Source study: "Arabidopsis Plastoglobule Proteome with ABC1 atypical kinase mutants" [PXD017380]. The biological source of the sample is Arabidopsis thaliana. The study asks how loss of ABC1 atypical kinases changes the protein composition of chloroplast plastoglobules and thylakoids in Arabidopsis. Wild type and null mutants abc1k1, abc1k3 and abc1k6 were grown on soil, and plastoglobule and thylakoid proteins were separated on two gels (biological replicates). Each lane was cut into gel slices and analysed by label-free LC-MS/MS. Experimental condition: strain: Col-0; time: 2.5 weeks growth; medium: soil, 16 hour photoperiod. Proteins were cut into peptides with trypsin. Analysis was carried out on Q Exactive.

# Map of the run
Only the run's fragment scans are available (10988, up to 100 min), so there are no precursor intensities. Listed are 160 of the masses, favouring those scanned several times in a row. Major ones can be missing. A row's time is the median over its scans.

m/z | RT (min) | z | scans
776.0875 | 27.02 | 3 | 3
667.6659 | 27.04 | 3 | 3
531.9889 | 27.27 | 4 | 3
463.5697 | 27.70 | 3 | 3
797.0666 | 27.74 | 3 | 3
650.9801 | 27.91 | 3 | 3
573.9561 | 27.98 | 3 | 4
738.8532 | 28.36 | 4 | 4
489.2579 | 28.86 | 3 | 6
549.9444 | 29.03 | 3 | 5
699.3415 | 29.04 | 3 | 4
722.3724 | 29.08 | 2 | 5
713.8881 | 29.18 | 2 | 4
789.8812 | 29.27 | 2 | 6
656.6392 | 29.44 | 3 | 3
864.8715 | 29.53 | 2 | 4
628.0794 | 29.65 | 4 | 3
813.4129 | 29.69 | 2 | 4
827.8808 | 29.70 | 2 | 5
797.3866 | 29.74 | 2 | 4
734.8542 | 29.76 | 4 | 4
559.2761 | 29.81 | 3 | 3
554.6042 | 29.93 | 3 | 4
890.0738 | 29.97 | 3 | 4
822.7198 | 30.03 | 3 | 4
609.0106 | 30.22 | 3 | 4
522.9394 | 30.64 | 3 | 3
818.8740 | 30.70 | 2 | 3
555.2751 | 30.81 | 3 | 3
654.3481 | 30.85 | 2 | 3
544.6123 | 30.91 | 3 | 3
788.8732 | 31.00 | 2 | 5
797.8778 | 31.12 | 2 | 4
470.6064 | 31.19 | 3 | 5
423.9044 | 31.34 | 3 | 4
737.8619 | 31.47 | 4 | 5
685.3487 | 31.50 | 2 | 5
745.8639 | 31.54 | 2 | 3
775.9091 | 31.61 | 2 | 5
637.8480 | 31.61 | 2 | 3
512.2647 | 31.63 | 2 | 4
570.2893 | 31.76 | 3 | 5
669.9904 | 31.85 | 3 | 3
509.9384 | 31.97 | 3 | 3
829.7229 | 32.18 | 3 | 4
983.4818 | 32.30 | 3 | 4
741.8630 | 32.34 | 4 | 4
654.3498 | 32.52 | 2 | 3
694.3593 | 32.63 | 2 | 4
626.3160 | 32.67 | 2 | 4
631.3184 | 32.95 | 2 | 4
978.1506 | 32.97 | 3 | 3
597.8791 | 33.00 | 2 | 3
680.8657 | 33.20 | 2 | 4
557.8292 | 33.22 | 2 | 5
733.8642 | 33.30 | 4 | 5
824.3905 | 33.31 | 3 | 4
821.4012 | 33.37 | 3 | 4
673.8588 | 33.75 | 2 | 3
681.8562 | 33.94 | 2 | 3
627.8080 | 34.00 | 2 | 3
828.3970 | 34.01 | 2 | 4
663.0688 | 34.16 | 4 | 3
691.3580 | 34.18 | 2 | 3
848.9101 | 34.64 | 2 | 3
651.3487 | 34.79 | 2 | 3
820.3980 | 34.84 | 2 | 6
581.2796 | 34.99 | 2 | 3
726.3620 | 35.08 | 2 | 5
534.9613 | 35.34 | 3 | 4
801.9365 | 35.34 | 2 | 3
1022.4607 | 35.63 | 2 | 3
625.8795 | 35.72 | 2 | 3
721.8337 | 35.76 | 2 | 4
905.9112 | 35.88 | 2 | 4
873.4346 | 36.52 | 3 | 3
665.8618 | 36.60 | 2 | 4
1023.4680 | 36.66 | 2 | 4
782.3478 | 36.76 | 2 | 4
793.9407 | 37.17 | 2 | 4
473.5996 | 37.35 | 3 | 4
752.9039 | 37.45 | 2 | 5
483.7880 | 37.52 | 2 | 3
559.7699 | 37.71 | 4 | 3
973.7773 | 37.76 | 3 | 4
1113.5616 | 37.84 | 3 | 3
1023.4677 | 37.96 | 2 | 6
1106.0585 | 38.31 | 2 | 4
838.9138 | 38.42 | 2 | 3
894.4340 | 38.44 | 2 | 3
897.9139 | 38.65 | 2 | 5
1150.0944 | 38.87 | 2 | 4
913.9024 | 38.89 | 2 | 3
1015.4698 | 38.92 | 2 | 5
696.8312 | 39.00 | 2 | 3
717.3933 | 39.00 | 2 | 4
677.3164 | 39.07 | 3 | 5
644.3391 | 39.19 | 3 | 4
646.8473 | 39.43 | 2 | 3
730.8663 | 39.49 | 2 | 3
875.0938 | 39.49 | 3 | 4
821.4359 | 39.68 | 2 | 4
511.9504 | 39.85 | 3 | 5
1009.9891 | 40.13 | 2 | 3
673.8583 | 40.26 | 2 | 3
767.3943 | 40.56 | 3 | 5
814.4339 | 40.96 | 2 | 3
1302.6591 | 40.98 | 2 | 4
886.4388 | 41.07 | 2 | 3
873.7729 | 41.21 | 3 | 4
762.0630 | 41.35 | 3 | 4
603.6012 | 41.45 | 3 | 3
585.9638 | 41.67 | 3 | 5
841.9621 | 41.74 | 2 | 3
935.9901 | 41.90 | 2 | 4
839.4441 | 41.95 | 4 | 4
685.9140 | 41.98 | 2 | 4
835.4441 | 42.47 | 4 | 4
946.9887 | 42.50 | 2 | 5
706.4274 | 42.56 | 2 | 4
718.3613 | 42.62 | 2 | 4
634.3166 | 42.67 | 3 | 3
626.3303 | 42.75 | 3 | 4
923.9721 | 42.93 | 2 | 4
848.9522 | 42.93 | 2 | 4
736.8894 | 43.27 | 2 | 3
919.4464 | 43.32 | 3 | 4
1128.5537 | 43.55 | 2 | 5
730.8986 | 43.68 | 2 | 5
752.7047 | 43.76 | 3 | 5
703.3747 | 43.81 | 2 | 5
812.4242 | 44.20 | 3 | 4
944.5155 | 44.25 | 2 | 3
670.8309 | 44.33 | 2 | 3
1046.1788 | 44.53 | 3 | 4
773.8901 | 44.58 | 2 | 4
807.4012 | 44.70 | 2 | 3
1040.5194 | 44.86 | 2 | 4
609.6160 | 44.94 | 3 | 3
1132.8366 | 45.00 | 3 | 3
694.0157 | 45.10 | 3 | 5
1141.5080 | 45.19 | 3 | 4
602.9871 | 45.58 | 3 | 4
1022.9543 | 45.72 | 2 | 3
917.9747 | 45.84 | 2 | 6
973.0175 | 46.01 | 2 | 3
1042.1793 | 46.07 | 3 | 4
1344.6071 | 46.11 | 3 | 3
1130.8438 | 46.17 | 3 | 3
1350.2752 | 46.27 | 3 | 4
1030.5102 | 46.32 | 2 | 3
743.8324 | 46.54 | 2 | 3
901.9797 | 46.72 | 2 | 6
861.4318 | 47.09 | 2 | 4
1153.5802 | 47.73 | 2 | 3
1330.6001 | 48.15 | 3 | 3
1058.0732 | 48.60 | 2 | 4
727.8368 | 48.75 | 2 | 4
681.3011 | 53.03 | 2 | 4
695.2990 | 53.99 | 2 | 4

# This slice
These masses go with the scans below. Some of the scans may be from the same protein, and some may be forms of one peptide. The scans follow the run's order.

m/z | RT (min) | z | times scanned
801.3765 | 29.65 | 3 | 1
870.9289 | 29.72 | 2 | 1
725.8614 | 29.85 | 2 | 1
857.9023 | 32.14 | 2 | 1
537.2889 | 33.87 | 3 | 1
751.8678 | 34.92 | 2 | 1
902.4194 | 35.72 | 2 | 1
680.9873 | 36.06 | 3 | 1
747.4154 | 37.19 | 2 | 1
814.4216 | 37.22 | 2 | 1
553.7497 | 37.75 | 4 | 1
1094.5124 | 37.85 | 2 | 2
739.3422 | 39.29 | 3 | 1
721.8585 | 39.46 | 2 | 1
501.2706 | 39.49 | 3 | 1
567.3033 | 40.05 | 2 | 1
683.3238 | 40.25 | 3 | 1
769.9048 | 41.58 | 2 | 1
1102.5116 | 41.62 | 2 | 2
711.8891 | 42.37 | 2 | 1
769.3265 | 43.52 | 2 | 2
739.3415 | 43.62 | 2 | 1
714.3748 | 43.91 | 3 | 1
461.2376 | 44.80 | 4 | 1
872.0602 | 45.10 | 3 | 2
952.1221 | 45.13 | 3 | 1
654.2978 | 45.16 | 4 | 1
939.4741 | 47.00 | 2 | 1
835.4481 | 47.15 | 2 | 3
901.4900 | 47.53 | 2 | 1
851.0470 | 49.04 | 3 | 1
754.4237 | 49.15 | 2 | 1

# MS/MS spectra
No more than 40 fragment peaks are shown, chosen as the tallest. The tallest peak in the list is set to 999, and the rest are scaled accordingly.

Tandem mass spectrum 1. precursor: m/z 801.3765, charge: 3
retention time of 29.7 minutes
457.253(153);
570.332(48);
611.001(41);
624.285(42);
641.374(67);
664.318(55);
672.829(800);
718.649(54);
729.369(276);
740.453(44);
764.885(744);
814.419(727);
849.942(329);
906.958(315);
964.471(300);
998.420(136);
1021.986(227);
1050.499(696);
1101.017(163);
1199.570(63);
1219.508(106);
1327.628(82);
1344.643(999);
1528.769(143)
Peak annotations:
y13 1344.64
y13++ 672.83
y15++ 764.89
y16++ 814.42
y21++ 1050.50
y17++ 849.94
y18++ 906.96
y19++ 964.47
y14++ 729.37
y20++ 1021.99
y22++ 1101.02
y15 1528.77
y13-NH3 1327.63
y13-NH3++ 664.32
Plausible peptides:
- GGSTGDDNAVALPAGGRGDEEELSK (possible, 40%)
- none of these (possible, 60%)

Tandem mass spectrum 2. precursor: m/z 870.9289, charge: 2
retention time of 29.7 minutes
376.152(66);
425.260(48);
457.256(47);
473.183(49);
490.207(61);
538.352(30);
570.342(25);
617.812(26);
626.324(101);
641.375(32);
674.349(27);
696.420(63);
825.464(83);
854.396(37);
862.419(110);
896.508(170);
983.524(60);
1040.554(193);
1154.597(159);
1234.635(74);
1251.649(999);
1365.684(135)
Peak annotations:
y12 1251.65
y10 1040.55
y8 896.51
y11 1154.60
y13 1365.68
precursor-NH3++ 862.42
y12++ 626.32
y7 825.46
y12-NH3 1234.64
y6 696.42
b4 490.21
y9 983.52
b4-NH3 473.18
y3 425.26
y4 538.35
y13-H2O++ 674.35
y12-NH3++ 617.81
Plausible peptides:
- NFNNPNGSAEASLHIR (confident, 99%)

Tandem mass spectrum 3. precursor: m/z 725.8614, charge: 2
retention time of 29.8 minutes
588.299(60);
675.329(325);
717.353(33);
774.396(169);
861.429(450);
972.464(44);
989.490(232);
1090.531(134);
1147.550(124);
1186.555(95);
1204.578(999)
Peak annotations:
y12 1204.58
y8 861.43
y6 675.33
y9 989.49
y7 774.40
y10 1090.53
y11 1147.55
y5 588.30
y9-NH3 972.46
precursor-NH3++ 717.35
Plausible peptides:
- FVGGTQSVSMNAPR (confident, 99%)

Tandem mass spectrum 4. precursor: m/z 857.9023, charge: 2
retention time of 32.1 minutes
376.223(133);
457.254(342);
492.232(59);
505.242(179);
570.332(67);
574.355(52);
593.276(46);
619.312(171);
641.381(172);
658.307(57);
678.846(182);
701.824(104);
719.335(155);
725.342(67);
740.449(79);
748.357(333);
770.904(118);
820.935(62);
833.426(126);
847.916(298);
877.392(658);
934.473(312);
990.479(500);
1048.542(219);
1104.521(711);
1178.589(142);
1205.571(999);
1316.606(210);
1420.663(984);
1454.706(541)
Peak annotations:
y11 1205.57
y13 1420.66
y10 1104.52
y8 877.39
y9 990.48
y7 748.36
y12-NH3 1316.61
y6 619.31
y4 376.22
y13-H2O++ 701.82
b6 725.34
b4-H2O 492.23
y12-H2O++ 658.31
b5-H2O 593.28
Plausible peptides:
- FFSQTNLEENEAASK (confident, 99%)

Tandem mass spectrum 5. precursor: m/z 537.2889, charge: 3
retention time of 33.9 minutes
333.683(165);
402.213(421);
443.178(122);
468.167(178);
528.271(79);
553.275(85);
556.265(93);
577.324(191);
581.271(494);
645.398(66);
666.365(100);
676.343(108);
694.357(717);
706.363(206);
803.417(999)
Peak annotations:
y7 803.42
b6 694.36
b5 581.27
y7++ 402.21
y6 706.36
y5 577.32
int(PESE) 443.18
b6-H2O 676.34
a6 666.37
int(PESEL) 556.27
a5 553.28
Plausible peptides:
- TDHNLLIPESELTK (probable, 90%)

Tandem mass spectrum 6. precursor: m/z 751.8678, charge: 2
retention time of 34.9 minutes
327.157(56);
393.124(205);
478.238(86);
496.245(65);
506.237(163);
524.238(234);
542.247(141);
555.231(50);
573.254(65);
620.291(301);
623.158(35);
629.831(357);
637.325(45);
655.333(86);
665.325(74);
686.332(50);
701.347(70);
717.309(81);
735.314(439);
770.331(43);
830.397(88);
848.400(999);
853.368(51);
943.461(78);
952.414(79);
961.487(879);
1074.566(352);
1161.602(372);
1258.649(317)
Peak annotations:
y7 848.40
y8 961.49
y6 735.31
y10 1161.60
y11++ 629.83
y9 1074.57
y11 1258.65
y5 620.29
b5-H2O 524.24
b5 542.25
y7-H2O 830.40
b6 655.33
y6-H2O 717.31
y8-H2O 943.46
b6-H2O 637.33
Plausible peptides:
- EDPSLILDTQDKE (confident, 99%)

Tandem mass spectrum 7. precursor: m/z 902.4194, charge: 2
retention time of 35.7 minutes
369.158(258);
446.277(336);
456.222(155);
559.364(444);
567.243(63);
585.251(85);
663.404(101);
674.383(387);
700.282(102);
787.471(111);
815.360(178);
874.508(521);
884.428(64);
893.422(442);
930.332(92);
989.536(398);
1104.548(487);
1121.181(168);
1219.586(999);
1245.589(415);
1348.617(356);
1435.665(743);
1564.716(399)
Peak annotations:
y11 1219.59
y13 1435.67
y8 874.51
y10 1104.55
y5 559.36
precursor-H2O++ 893.42
y14 1564.72
y9 989.54
y6 674.38
y12 1348.62
y4 446.28
b15++ 815.36
y7 787.47
b6 700.28
b8 930.33
b5 585.25
b5-H2O 567.24
Plausible peptides:
- (-17.03)-QKESEDDDSLDISAIR (confident, 99%)

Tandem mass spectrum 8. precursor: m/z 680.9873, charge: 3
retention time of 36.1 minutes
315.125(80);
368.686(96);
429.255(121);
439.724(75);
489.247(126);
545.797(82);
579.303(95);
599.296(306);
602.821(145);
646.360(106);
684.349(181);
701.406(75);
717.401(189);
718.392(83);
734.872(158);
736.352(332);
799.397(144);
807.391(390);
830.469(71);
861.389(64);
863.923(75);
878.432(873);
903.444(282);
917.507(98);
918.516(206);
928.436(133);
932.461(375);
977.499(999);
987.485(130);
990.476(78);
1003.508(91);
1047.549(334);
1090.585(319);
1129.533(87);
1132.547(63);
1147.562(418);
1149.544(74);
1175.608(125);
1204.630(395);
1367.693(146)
Peak annotations:
y9 977.50
y8 878.43
y11 1204.63
y7 807.39
y6 736.35
y10 1090.59
y5 599.30
y12++ 684.35
y13++ 734.87
y12 1367.69
y11++ 602.82
y14++ 799.40
y16++ 928.44
y9++ 489.25
y6++ 368.69
y10++ 545.80
b3 315.13
y8++ 439.72
y15++ 863.92
y8-NH3 861.39
Plausible peptides:
- GQEEETYNIVAAHGYFGR (confident, 99%)

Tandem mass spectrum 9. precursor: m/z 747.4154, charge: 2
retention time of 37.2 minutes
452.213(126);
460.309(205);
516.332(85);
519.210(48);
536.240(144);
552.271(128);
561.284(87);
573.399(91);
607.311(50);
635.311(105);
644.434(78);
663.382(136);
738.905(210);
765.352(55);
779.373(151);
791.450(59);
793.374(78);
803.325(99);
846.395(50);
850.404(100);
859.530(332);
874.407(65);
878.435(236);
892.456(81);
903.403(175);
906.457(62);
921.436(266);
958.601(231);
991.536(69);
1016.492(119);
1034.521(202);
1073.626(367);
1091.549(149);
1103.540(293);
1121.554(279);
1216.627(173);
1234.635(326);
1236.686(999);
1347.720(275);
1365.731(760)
Peak annotations:
y11 1236.69
y12 1365.73
y10 1073.63
y8 859.53
b11 1234.64
b10-H2O 1103.54
b10 1121.55
b12 1347.72
b8 921.44
y9 958.60
precursor-NH3++ 738.91
y4 460.31
b9 1034.52
b11-H2O 1216.63
b4 536.24
b10-H2O++ 552.27
b8-H2O++ 452.21
b5 635.31
b7 850.40
y5 573.40
b10++ 561.28
y6 644.43
a5 607.31
b4-NH3 519.21
Plausible peptides:
- KEYDVNTAISLLK (confident, 99%)

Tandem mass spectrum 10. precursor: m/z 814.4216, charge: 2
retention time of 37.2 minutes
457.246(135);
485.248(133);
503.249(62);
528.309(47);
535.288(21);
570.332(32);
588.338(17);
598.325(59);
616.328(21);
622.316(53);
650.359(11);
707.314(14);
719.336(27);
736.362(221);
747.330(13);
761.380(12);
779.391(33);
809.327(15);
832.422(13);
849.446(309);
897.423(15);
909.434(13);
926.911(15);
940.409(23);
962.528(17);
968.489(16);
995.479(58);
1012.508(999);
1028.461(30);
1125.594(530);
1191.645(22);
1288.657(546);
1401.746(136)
Peak annotations:
y9 1012.51
y11 1288.66
y10 1125.59
y8 849.45
y7 736.36
y12 1401.75
b4-H2O 485.25
b4 503.25
b5-H2O 598.33
y9-NH3 995.48
y6 622.32
b6 779.39
y7-NH3 719.34
b5 616.33
y5 535.29
a5 588.34
y8-NH3 832.42
b6-H2O 761.38
int(PIYIY) 650.36
Plausible peptides:
- EPIYIYINSTGTTR (confident, 99%)

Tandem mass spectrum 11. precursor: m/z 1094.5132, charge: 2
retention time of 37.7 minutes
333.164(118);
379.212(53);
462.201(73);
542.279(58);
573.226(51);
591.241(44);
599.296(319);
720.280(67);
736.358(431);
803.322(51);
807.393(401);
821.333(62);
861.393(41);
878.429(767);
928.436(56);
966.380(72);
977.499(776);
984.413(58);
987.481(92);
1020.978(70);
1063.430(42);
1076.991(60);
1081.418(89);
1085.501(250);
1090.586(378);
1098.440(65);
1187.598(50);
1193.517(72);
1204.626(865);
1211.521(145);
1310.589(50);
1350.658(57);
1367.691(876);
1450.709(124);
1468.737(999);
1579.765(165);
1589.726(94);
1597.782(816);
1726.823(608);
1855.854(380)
Against scan 8, the neutral mass is about 147.07 Da heavier. Shared peaks include scan 8's y6, y7, y8, y9, y10, y11, y12 and y16++. Moved by the same mass: that scan's b3 to 462.20 (b4 here).
Peak annotations:
y13 1468.74
y12 1367.69
y11 1204.63
y14 1597.78
y9 977.50
y8 878.43
y15 1726.82
y6 736.36
y7 807.39
y16 1855.85
y10 1090.59
y5 599.30
precursor-H2O++ 1085.50
y14-H2O 1579.77
b10 1211.52
b14 1589.73
b9-NH3 1081.42
b4 462.20
b8-H2O 966.38
b10-H2O 1193.52
y18++ 1020.98
b6 720.28
b9 1098.44
b7 821.33
y4 542.28
y12-NH3 1350.66
y16++ 928.44
y3 379.21
b7-H2O 803.32
b5-H2O 573.23
b11 1310.59
y11-NH3 1187.60
b5 591.24
Plausible peptides:
- FGQEEETYNIVAAHGYFGR (confident, 99%)

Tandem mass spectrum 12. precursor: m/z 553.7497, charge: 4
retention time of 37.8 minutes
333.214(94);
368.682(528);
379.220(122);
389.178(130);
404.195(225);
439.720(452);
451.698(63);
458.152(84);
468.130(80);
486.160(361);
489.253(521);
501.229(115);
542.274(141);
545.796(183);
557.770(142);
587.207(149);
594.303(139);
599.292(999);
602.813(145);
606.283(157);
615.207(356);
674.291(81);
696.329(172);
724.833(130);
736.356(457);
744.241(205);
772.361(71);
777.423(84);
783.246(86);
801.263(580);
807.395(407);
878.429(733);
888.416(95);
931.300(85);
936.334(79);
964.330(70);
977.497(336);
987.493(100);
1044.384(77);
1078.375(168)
Relative to scan 11, the neutral mass is about 23.96 Da heavier. Recurring here: that scan's y4, y5, y6, y7, y8 and y9. Moved by the same mass: scan 11's b4 to 486.16, b5 to 615.21, b6 to 744.24.
Peak annotations:
y5 599.29
y8 878.43
y6++ 368.68
y9++ 489.25
y6 736.36
y8++ 439.72
y7 807.40
b4 486.16
b5 615.21
y9 977.50
y7++ 404.20
b6 744.24
y10++ 545.80
a5 587.21
y11++ 602.81
y4 542.27
y11-NH3++ 594.30
int(GQE(+23.96)E) 468.13
Plausible peptides:
- FGQEEETYNIVAAHGYFGR, carrying an aluminium ion in place of three protons (+23.958 Da) at an undetermined site (probable, 90%)

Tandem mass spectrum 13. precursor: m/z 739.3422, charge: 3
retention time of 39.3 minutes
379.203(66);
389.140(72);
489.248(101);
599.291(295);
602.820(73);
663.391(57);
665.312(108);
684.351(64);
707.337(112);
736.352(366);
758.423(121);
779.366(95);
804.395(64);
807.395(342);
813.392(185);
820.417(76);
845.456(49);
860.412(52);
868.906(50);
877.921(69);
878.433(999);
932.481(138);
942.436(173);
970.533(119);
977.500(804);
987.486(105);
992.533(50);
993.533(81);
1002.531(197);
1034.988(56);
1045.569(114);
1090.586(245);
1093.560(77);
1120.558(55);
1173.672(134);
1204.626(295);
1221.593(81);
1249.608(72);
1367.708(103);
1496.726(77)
Against scan 11, this peptide measures about 27.99 Da heavier. Recurring here: that scan's y5, y6, y7, y8, y9, y10, y11 and y12. Moved by the same mass, divided by the ion's charge: that scan's y13 to 1496.73, y16++ to 942.44, y18++ to 1034.99.
Peak annotations:
y8 878.43
y9 977.50
y6 736.35
y7 807.40
y11 1204.63
y5 599.29
y10 1090.59
y14++ 813.39
y16++ 942.44
y12 1367.71
y9++ 489.25
y13 1496.73
y11++ 602.82
y15++ 877.92
y3 379.20
y12++ 684.35
y14-H2O++ 804.40
y18++ 1034.99
y15-H2O++ 868.91
Plausible peptides:
- FGQEEET(+27.99)YNIVAAHGYFGR (probable, 90%)

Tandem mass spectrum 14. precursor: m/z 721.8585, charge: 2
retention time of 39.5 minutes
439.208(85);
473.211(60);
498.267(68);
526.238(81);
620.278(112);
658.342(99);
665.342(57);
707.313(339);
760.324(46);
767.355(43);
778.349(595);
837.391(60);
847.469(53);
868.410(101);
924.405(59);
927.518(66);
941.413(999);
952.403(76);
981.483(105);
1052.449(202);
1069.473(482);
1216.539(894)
Peak annotations:
y8 941.41
y10 1216.54
y7 778.35
y9 1069.47
y6 707.31
y9-NH3 1052.45
y5 620.28
y9-H2O++ 526.24
y4 473.21
Plausible peptides:
- LIFQYASFN(-17.03)NSR (unlikely, 35%)
- LIFQYASFNN(-17.03)SR (unlikely, 35%)
- none of these (unlikely, 30%)

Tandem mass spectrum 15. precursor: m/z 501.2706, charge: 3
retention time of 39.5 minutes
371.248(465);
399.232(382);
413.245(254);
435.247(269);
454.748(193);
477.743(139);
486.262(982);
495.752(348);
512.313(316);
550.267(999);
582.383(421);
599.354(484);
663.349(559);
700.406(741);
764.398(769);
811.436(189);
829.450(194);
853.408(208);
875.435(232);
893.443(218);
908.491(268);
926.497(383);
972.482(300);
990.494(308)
Peak annotations:
y4 550.27
y6 764.40
y6-CH4SO 700.41
y5 663.35
y5-CH4SO 599.35
y8-CH4SO 926.50
y8++ 495.75
b5 512.31
y8 990.49
y8-H2O 972.48
y3 435.25
b4 413.25
y7-H2O 875.44
y7 893.44
y7-CH4SO 829.45
Plausible peptides:
- LIEGVPETLDM(+15.99)LR (confident, 99%)

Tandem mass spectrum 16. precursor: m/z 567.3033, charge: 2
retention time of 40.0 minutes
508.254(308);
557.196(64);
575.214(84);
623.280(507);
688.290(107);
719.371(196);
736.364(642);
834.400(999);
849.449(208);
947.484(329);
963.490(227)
Peak annotations:
y6 736.36
y5 623.28
y4 508.25
y8 963.49
y7 849.45
Plausible peptides:
- GLNLLDGEFR (confident, 99%)

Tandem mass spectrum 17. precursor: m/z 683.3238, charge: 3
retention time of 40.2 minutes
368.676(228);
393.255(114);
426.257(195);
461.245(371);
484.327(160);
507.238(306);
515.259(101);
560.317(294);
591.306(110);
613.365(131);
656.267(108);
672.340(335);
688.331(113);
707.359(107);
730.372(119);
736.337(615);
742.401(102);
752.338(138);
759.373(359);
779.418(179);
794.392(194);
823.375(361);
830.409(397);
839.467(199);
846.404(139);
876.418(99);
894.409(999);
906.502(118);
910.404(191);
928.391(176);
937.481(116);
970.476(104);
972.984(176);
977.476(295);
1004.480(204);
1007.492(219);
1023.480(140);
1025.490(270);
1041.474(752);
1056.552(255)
Peak annotations:
y8 894.41
b9 1041.47
y6 736.34
y8-CH4SO 830.41
y7 823.38
y7-CH4SO 759.37
y6-CH4SO 672.34
y4-NH3 507.24
b9-CH4SO 977.48
y6++ 368.68
y9 1007.49
b8 928.39
Plausible peptides:
- GGFM(+15.99)EFDKLIASPDM(+15.99)MVK (possible, 50%)
- GGFM(+15.99)EFDKLIASPDMM(+15.99)VK (possible, 40%)

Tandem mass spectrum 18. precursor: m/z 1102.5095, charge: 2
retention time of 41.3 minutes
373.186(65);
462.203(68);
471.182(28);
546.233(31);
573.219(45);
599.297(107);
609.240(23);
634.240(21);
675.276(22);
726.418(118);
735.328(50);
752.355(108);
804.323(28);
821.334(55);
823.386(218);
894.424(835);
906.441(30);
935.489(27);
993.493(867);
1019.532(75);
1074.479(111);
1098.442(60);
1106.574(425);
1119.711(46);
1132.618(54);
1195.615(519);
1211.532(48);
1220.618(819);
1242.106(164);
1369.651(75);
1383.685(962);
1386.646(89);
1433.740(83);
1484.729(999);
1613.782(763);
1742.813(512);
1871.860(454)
Relative to scan 11, the neutral mass is about 15.99 Da heavier. The peaks in common include that scan's b4, b7, b9, b10 and y5. Shifted by that mass: scan 11's y6 to 752.36, y7 to 823.39, y8 to 894.42, y9 to 993.49, y10 to 1106.57.
Peak annotations:
y13 1484.73
y12 1383.69
y9 993.49
y8 894.42
y11 1220.62
y14 1613.78
y15 1742.81
y16 1871.86
y10 1106.57
y7 823.39
y6 752.36
y5 599.30
b4 462.20
b9 1098.44
b7 821.33
y6-NH3 735.33
b10 1211.53
Plausible peptides:
- FGQEEETYNIVAAH(+15.99)GYFGR (probable, 90%)

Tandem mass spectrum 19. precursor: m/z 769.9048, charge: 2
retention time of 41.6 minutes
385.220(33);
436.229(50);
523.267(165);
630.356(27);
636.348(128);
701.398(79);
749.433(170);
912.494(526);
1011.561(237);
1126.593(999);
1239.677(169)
Peak annotations:
y10 1126.59
y8 912.49
y9 1011.56
y7 749.43
y11 1239.68
y5 523.27
y6 636.35
y4 436.23
Plausible peptides:
- ANNIDVYLISGGFR (confident, 99%)

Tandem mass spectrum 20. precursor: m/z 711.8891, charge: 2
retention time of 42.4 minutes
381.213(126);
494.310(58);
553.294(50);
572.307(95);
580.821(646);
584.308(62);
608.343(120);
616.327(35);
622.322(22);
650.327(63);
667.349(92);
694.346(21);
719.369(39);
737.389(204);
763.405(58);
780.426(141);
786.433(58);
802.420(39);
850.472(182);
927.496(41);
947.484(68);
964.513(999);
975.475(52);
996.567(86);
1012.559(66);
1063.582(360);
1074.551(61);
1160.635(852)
Peak annotations:
y8 964.51
y10 1160.64
y10++ 580.82
y9 1063.58
y6 737.39
y7 850.47
y3 381.21
y5 608.34
y10-NH3++ 572.31
y8-NH3 947.48
y6-H2O 719.37
Plausible peptides:
- YVPVNLENIFSK (confident, 99%)

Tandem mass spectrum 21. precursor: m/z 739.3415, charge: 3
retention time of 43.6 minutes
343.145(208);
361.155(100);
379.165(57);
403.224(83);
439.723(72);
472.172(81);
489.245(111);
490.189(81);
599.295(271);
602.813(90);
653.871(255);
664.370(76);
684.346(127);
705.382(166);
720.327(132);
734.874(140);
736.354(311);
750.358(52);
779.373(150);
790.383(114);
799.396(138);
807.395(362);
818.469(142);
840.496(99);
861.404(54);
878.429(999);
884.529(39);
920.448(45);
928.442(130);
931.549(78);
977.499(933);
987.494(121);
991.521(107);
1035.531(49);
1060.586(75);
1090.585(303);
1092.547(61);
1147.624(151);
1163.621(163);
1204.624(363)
The same precursor as scan 13, but 4 min later. A modification may sit on another residue here, which would move the fragments between the two sites. The peaks in common include that scan's y7, y8, y9, y9++, y10, y11, y11++ and y12++.
Peak annotations:
y8 878.43
y9 977.50
y11 1204.62
y7 807.40
y6 736.35
y10 1090.59
y5 599.30
b3-H2O 343.15
y13++ 734.87
y14++ 799.40
y16++ 928.44
y12++ 684.35
y14-H2O++ 790.38
y9++ 489.25
b3 361.16
y11++ 602.81
b4 490.19
y8++ 439.72
int(TYN) 379.17
y8-NH3 861.40
Plausible peptides:
- (+27.99)-FGQEEETYNIVAAHGYFGR (likely, 80%)
- none of these (unlikely, 20%)

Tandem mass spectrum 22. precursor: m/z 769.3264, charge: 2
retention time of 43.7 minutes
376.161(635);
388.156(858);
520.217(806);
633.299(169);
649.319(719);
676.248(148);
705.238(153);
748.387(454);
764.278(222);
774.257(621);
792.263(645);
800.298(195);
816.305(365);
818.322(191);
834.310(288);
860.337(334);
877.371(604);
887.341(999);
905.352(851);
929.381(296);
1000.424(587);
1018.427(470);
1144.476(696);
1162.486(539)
Peak annotations: none
Plausible peptides: unassigned

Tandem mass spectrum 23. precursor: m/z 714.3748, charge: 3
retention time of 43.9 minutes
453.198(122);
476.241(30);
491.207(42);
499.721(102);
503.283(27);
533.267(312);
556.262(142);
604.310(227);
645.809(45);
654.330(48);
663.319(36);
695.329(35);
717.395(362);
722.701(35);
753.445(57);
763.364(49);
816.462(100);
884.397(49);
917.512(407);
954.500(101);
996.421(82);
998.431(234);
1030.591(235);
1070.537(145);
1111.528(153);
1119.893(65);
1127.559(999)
Peak annotations:
y9 917.51
y7 717.40
y5 533.27
y10 1030.59
b9 998.43
y6 604.31
b10 1111.53
b10++ 556.26
b9++ 499.72
y8 816.46
b8 884.40
b12-H2O++ 654.33
b9-NH3++ 491.21
b12++ 663.32
y4 476.24
Plausible peptides:
- H(+15.99)LSDPFGNNLLTVIAGTAER (unlikely, 20%)
- HLSDP(+15.99)FGNNLLTVIAGTAER (unlikely, 15%)
- none of these (likely, 65%)

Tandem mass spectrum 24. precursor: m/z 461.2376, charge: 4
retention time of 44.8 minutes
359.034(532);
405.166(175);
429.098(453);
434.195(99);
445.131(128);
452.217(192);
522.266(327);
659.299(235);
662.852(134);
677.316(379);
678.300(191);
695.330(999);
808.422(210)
Peak annotations:
y6 695.33
y6-H2O 677.32
y7 808.42
y6-NH3 678.30
b3 405.17
y13++ 662.85
Plausible peptides:
- WAM(+15.99)LGAAGFIIPEALNK + an aluminium ion in place of three protons (+23.958 Da) (site open) (unlikely, 30%)
- W(+15.99)AMLGAAGFIIPEALNK with an aluminium ion in place of three protons (+23.958 Da) (unlocalised) (unlikely, 10%)
- none of these (possible, 60%)

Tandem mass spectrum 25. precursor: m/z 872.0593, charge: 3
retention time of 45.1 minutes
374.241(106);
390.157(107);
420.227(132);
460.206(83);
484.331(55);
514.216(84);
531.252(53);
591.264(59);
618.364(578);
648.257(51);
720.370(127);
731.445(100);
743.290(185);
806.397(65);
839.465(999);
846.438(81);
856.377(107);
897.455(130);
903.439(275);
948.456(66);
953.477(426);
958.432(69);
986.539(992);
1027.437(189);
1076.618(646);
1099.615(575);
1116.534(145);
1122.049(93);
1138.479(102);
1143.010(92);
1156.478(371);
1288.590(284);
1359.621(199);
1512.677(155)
Peak annotations:
y6 618.36
y9 953.48
b10 1156.48
y12 1288.59
y13 1359.62
b9 1027.44
b6 743.29
y10 1116.53
b7 856.38
y4 374.24
b10-H2O 1138.48
y21++ 1143.01
Plausible peptides:
- SEIPEYLNGEVAGDYGYDPFGLGK and an aluminium ion in place of three protons (+23.958 Da), position not fixed by the fragments (possible, 40%)
- none of these (possible, 60%)

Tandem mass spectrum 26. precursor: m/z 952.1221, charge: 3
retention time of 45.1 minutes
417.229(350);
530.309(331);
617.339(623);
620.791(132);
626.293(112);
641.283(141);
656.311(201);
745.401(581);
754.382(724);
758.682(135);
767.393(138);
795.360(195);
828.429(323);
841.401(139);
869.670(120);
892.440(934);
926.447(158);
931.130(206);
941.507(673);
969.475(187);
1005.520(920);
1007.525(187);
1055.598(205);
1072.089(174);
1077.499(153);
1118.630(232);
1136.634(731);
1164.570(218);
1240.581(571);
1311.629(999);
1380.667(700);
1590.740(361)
Peak annotations:
b13 1311.63
y7 892.44
y8 1005.52
b7 754.38
y11 1380.67
y5 617.34
y6 745.40
b12 1240.58
y4 530.31
b13++ 656.31
b15++ 795.36
b9 969.48
b6 641.28
b8 841.40
b12++ 620.79
Plausible peptides:
- KDDPNAISQAEAAYDM(+15.99)LLM(+15.99)QSLNQR (confident, 99%)

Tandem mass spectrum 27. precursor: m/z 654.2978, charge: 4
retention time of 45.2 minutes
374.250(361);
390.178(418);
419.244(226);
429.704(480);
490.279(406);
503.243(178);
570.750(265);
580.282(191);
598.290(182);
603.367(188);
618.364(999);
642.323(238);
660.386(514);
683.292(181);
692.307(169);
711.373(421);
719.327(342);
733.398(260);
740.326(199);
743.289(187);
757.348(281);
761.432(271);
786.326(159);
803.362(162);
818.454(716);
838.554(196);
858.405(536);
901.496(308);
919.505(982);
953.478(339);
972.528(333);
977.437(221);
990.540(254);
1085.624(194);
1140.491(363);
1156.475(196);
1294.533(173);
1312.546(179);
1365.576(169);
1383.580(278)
Peak annotations: none
Plausible peptides: unidentified

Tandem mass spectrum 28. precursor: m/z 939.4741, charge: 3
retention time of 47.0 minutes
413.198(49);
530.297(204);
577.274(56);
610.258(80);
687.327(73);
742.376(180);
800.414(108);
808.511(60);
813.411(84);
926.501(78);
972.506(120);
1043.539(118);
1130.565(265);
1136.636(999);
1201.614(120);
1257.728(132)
Peak annotations:
y12 1130.57
y10 972.51
y13 1201.61
y11 1043.54
y8 800.41
y7 687.33
Plausible peptides:
- EKYSGISYADLFQLASATAIEEAGGPK (possible, 60%)
- none of these (possible, 40%)
Another precursor seems to contribute: YSEITFPILAPDPATNK (2+, m/z 938.99): y5 530.30, y7 742.38, y8 813.41, y9 926.50, y11 1136.64

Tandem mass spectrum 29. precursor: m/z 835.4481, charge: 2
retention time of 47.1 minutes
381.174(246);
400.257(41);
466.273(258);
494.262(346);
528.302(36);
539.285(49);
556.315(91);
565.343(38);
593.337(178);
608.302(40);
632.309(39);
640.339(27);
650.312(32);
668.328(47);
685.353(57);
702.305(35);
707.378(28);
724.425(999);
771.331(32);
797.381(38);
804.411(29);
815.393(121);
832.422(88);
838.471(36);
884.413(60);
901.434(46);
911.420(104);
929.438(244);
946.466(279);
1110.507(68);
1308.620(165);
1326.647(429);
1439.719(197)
Peak annotations:
y7 724.43
b13 1326.65
int(PPEGI) 494.26
b9 946.47
b9-NH3 929.44
b14 1439.72
b13-H2O 1308.62
b8-NH3 815.39
b6 556.32
b8 832.42
b7 685.35
b6-NH3 539.29
b7-NH3 668.33
y8 838.47
Plausible peptides:
- LSNLGAEFNPPEGIVI (probable, 90%)

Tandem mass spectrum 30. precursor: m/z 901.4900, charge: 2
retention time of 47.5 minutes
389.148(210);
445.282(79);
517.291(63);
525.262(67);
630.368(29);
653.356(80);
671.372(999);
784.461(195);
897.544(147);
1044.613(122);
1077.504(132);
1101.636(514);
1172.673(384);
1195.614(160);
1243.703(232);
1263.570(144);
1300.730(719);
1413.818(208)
Peak annotations:
y6 671.37
y13 1300.73
y10 1101.64
y11 1172.67
y12 1243.70
y14 1413.82
y7 784.46
y8 897.54
y9 1044.61
y4 445.28
Plausible peptides:
- WAMLGAAGFIIPEALNK (confident, 99%)

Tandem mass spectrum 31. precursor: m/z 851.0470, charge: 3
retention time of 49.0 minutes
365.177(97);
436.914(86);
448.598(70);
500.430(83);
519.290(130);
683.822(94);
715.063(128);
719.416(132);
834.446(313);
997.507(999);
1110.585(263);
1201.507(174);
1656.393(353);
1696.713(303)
Peak annotations:
y8 997.51
y7 834.45
y9 1110.59
y6 719.42
y4 519.29
Plausible peptides:
- DDGETVGM(+15.99)ESEGFAIYDSLMQLK (possible, 60%)
- none of these (possible, 40%)

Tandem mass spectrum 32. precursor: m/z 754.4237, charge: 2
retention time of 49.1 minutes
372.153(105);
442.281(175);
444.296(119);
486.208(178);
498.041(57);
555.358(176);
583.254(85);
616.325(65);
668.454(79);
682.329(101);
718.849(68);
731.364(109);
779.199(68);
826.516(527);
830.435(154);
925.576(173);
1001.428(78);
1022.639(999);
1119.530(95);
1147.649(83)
Peak annotations:
y10 1022.64
y8 826.52
b4 486.21
y5 555.36
y4 442.28
y9 925.58
b3 372.15
b6 682.33
b5 583.25
y6 668.45
Plausible peptides:
- (-17.03)-QM(+15.99)INPVASILGIPR (confident, 99%)

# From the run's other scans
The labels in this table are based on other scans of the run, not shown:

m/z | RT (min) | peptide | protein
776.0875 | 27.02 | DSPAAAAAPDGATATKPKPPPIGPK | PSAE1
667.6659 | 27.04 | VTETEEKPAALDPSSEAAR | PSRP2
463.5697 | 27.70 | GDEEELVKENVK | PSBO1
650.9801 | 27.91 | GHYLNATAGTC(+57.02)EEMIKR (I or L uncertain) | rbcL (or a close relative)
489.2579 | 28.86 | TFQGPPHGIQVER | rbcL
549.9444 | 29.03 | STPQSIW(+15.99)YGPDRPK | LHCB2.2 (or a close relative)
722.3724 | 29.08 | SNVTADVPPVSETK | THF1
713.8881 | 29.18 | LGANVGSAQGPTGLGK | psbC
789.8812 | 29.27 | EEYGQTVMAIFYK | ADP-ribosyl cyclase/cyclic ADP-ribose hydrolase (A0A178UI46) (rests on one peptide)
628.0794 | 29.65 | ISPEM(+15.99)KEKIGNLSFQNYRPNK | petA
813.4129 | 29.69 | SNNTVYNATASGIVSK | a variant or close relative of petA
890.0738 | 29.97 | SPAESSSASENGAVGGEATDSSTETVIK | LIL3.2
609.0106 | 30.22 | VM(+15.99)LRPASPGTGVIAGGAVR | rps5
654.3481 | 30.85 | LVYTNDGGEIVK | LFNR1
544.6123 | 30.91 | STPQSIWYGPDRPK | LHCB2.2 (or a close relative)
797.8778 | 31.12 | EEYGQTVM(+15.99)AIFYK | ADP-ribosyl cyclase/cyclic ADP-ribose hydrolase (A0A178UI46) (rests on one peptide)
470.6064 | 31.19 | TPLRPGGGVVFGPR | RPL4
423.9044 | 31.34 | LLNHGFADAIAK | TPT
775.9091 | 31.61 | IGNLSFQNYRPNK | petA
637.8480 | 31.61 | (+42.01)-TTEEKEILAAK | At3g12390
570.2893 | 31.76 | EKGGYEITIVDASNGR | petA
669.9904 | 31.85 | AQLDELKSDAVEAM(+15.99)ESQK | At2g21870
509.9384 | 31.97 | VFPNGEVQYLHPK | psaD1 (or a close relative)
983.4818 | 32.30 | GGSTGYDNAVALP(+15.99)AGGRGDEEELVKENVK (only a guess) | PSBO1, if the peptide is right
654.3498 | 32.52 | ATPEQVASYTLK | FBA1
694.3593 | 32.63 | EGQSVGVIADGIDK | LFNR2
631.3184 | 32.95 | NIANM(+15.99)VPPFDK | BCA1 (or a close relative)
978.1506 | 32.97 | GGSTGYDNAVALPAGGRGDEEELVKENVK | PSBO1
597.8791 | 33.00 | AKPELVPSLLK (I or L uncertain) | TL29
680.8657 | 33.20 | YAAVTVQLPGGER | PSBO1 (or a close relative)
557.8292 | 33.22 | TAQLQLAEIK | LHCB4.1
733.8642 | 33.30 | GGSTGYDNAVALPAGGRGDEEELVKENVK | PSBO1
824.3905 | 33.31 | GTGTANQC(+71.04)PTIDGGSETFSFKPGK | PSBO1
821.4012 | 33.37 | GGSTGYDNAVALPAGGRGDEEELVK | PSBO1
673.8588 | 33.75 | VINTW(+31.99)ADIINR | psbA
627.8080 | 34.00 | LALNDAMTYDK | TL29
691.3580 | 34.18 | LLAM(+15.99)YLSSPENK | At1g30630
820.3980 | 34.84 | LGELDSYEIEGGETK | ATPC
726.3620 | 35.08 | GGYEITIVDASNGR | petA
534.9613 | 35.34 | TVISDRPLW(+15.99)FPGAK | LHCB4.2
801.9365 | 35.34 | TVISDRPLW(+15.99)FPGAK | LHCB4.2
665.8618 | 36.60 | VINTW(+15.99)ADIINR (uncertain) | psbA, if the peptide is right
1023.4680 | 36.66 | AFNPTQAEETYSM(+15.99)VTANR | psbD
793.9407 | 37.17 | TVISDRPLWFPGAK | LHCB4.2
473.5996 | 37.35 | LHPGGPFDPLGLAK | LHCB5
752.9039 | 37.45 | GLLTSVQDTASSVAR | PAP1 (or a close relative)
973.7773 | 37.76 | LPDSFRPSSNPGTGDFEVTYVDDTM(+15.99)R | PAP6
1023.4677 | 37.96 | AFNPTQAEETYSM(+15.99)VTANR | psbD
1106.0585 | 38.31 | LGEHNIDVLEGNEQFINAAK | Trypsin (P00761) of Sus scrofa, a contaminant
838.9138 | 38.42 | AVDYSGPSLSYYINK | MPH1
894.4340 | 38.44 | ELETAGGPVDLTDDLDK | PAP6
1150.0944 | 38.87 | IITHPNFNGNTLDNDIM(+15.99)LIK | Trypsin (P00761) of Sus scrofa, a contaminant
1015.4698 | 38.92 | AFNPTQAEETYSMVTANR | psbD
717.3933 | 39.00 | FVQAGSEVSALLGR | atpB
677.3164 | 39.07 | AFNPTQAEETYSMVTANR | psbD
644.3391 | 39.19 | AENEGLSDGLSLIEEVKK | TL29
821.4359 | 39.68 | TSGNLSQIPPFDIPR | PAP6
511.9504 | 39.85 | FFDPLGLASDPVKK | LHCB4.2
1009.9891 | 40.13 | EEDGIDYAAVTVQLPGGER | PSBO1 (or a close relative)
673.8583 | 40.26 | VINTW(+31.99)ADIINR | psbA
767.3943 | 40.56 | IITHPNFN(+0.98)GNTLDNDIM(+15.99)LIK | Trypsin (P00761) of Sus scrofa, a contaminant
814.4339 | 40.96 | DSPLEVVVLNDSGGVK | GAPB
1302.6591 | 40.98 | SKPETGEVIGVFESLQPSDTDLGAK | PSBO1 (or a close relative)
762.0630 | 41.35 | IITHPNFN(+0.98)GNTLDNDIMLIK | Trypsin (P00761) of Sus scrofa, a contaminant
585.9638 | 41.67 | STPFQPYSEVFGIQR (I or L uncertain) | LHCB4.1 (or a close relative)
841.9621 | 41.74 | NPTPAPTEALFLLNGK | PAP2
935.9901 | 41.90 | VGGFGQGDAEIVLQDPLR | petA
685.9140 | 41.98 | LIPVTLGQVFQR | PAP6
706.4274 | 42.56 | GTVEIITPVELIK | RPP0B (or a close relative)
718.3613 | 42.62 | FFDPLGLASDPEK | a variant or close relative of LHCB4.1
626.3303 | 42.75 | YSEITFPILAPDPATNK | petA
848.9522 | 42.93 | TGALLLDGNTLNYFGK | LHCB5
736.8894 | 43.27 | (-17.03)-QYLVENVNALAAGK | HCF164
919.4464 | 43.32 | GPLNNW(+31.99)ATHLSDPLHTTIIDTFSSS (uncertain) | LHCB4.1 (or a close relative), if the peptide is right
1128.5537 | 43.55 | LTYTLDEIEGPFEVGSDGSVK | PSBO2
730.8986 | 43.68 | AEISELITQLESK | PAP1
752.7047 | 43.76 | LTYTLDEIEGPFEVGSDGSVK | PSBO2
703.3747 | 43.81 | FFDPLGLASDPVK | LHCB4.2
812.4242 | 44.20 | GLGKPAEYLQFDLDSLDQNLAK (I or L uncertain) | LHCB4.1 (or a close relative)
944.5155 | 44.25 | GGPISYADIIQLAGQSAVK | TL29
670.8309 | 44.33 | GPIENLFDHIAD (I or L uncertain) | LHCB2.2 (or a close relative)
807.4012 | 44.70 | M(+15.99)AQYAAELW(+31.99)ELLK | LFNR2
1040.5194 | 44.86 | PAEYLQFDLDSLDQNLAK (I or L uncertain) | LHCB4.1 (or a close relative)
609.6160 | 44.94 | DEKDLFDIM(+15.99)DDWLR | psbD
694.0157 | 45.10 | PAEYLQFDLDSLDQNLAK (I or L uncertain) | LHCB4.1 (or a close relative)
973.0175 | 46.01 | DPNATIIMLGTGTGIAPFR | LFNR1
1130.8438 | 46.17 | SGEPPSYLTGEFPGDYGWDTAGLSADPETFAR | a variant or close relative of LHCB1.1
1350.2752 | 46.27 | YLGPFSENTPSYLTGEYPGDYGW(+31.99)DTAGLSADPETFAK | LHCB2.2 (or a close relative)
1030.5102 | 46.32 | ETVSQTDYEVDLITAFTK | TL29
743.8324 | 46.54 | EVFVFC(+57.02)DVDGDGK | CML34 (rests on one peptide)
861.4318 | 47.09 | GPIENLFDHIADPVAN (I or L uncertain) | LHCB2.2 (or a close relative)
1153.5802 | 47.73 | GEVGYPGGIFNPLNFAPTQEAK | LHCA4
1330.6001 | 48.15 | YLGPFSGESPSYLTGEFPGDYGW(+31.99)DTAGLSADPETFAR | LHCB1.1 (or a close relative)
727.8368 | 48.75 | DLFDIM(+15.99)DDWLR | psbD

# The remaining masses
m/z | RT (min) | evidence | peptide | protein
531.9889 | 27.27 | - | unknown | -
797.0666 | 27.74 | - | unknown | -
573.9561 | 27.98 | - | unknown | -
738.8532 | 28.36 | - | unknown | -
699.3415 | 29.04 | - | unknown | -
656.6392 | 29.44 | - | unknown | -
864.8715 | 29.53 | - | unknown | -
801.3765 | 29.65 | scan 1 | GGSTGDDNAVALPAGGRGDEEELSK (only a guess) | -
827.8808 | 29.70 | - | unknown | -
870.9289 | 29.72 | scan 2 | NFNNPNGSAEASLHIR | RCCR
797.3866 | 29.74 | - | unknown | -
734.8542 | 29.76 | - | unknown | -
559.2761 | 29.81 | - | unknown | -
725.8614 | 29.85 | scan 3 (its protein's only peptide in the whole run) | FVGGTQSVSMNAPR | TIM17-2 (rests on one peptide)
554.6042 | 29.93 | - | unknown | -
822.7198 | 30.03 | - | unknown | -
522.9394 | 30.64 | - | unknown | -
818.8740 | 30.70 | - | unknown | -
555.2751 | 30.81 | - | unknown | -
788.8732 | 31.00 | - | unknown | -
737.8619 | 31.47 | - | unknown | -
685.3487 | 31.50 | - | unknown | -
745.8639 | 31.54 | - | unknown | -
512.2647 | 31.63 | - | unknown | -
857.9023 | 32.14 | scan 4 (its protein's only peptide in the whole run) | FFSQTNLEENEAASK | CGR3 (rests on one peptide)
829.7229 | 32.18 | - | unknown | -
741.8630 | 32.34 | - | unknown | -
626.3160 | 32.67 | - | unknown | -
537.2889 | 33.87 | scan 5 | TDHNLLIPESELTK | LIP2
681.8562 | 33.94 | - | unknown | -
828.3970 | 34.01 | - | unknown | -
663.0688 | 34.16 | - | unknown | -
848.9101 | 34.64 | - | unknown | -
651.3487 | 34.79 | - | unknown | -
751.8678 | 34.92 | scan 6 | EDPSLILDTQDKE | LIP2
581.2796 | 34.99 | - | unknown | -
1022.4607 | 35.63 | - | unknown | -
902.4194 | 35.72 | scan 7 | (-17.03)-QKESEDDDSLDISAIR | IF3-4
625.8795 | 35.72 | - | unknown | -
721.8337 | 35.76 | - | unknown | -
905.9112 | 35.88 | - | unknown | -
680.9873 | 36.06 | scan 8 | GQEEETYNIVAAHGYFGR | psbA
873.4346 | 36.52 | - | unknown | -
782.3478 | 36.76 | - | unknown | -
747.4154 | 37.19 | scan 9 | KEYDVNTAISLLK | RPL1
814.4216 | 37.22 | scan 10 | EPIYIYINSTGTTR | CLPR3
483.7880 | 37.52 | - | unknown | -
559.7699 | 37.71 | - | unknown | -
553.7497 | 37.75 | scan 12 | FGQEEETYNIVAAHGYFGR with an aluminium ion in place of three protons (+23.958 Da) (unlocalised) | psbA
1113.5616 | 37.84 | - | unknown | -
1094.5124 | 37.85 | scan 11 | FGQEEETYNIVAAHGYFGR | psbA
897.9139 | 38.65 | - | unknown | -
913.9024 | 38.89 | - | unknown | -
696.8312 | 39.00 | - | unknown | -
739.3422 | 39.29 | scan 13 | FGQEEET(+27.99)YNIVAAHGYFGR | psbA
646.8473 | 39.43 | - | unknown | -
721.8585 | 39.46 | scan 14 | LIFQYASFN(-17.03)NSR (only a guess) | psbA, if the peptide is right
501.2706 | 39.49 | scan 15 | LIEGVPETLDM(+15.99)LR | PGLP1B (or a close relative)
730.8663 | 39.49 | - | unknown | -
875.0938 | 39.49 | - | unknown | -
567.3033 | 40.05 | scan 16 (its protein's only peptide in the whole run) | GLNLLDGEFR | FBN5 (rests on one peptide)
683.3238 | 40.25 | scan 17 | GGFM(+15.99)EFDKLIASPDM(+15.99)MVK (site uncertain) | RPL1
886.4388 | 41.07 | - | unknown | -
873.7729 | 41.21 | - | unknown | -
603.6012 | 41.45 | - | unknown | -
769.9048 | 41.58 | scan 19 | ANNIDVYLISGGFR | PSP
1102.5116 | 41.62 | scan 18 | FGQEEETYNIVAAH(+15.99)GYFGR | psbA
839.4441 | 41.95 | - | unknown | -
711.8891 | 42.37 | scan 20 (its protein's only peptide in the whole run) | YVPVNLENIFSK | PXG3 (rests on one peptide)
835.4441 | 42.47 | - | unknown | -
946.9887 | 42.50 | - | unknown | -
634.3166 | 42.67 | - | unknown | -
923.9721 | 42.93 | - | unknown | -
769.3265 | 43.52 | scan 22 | unknown | -
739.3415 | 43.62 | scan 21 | (+27.99)-FGQEEETYNIVAAHGYFGR (uncertain) | psbA, if the peptide is right
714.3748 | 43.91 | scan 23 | H(+15.99)LSDPFGNNLLTVIAGTAER (only a guess) | LHCB5, if the peptide is right
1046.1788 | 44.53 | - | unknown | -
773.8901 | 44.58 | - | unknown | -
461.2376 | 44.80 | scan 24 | WAM(+15.99)LGAAGFIIPEALNK plus an aluminium ion in place of three protons (+23.958 Da), site not determined (only a guess) | LHCB5, if the peptide is right
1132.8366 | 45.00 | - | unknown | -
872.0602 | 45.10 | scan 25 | SEIPEYLNGEVAGDYGYDPFGLGK plus an aluminium ion in place of three protons (+23.958 Da), site not determined (only a guess) | LHCB5, if the peptide is right
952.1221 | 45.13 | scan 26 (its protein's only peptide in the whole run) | KDDPNAISQAEAAYDM(+15.99)LLM(+15.99)QSLNQR | Protein CHAPERONE-LIKE PROTEIN OF POR1, chloroplastic (A0A654EUN3) (rests on one peptide)
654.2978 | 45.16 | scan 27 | unknown | -
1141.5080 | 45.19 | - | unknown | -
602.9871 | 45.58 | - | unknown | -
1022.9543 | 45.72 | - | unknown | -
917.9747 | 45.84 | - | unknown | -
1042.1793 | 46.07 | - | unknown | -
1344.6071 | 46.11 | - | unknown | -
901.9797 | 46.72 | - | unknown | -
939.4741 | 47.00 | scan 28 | EKYSGISYADLFQLASATAIEEAGGPK (uncertain) | APXS, if the peptide is right
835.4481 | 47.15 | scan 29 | LSNLGAEFNPPEGIVI | APXS
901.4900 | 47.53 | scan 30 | WAMLGAAGFIIPEALNK | LHCB5
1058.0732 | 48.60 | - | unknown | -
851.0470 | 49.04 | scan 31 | DDGETVGM(+15.99)ESEGFAIYDSLMQLK (uncertain) | CLPR3, if the peptide is right
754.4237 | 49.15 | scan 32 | (-17.03)-QM(+15.99)INPVASILGIPR | PSP
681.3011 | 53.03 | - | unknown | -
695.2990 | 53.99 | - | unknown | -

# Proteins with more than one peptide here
- Scans 5 and 6: 2 peptides of Octanoyltransferase LIP2, mitochondrial (LIP2, Q9SXP7). These scans cover residues 56-69 and 223-235 of its 235 residues.
- Scans 8, 11, 12, 13 and 18: 2 peptides of Photosystem II protein D1 (psbA, P83755). These scans cover residues 239-257 of its 353 residues. Scans 14 and 21 may belong here too.
- Scans 9 and 17: 2 peptides of Large ribosomal subunit protein uL1c (RPL1, Q9LY66). These scans cover residues 127-139 and 214-231 of its 346 residues.
- Scans 19 and 32: 2 peptides of Phosphoserine phosphatase, chloroplastic (PSP, O82796). These scans cover residues 169-196 of its 295 residues.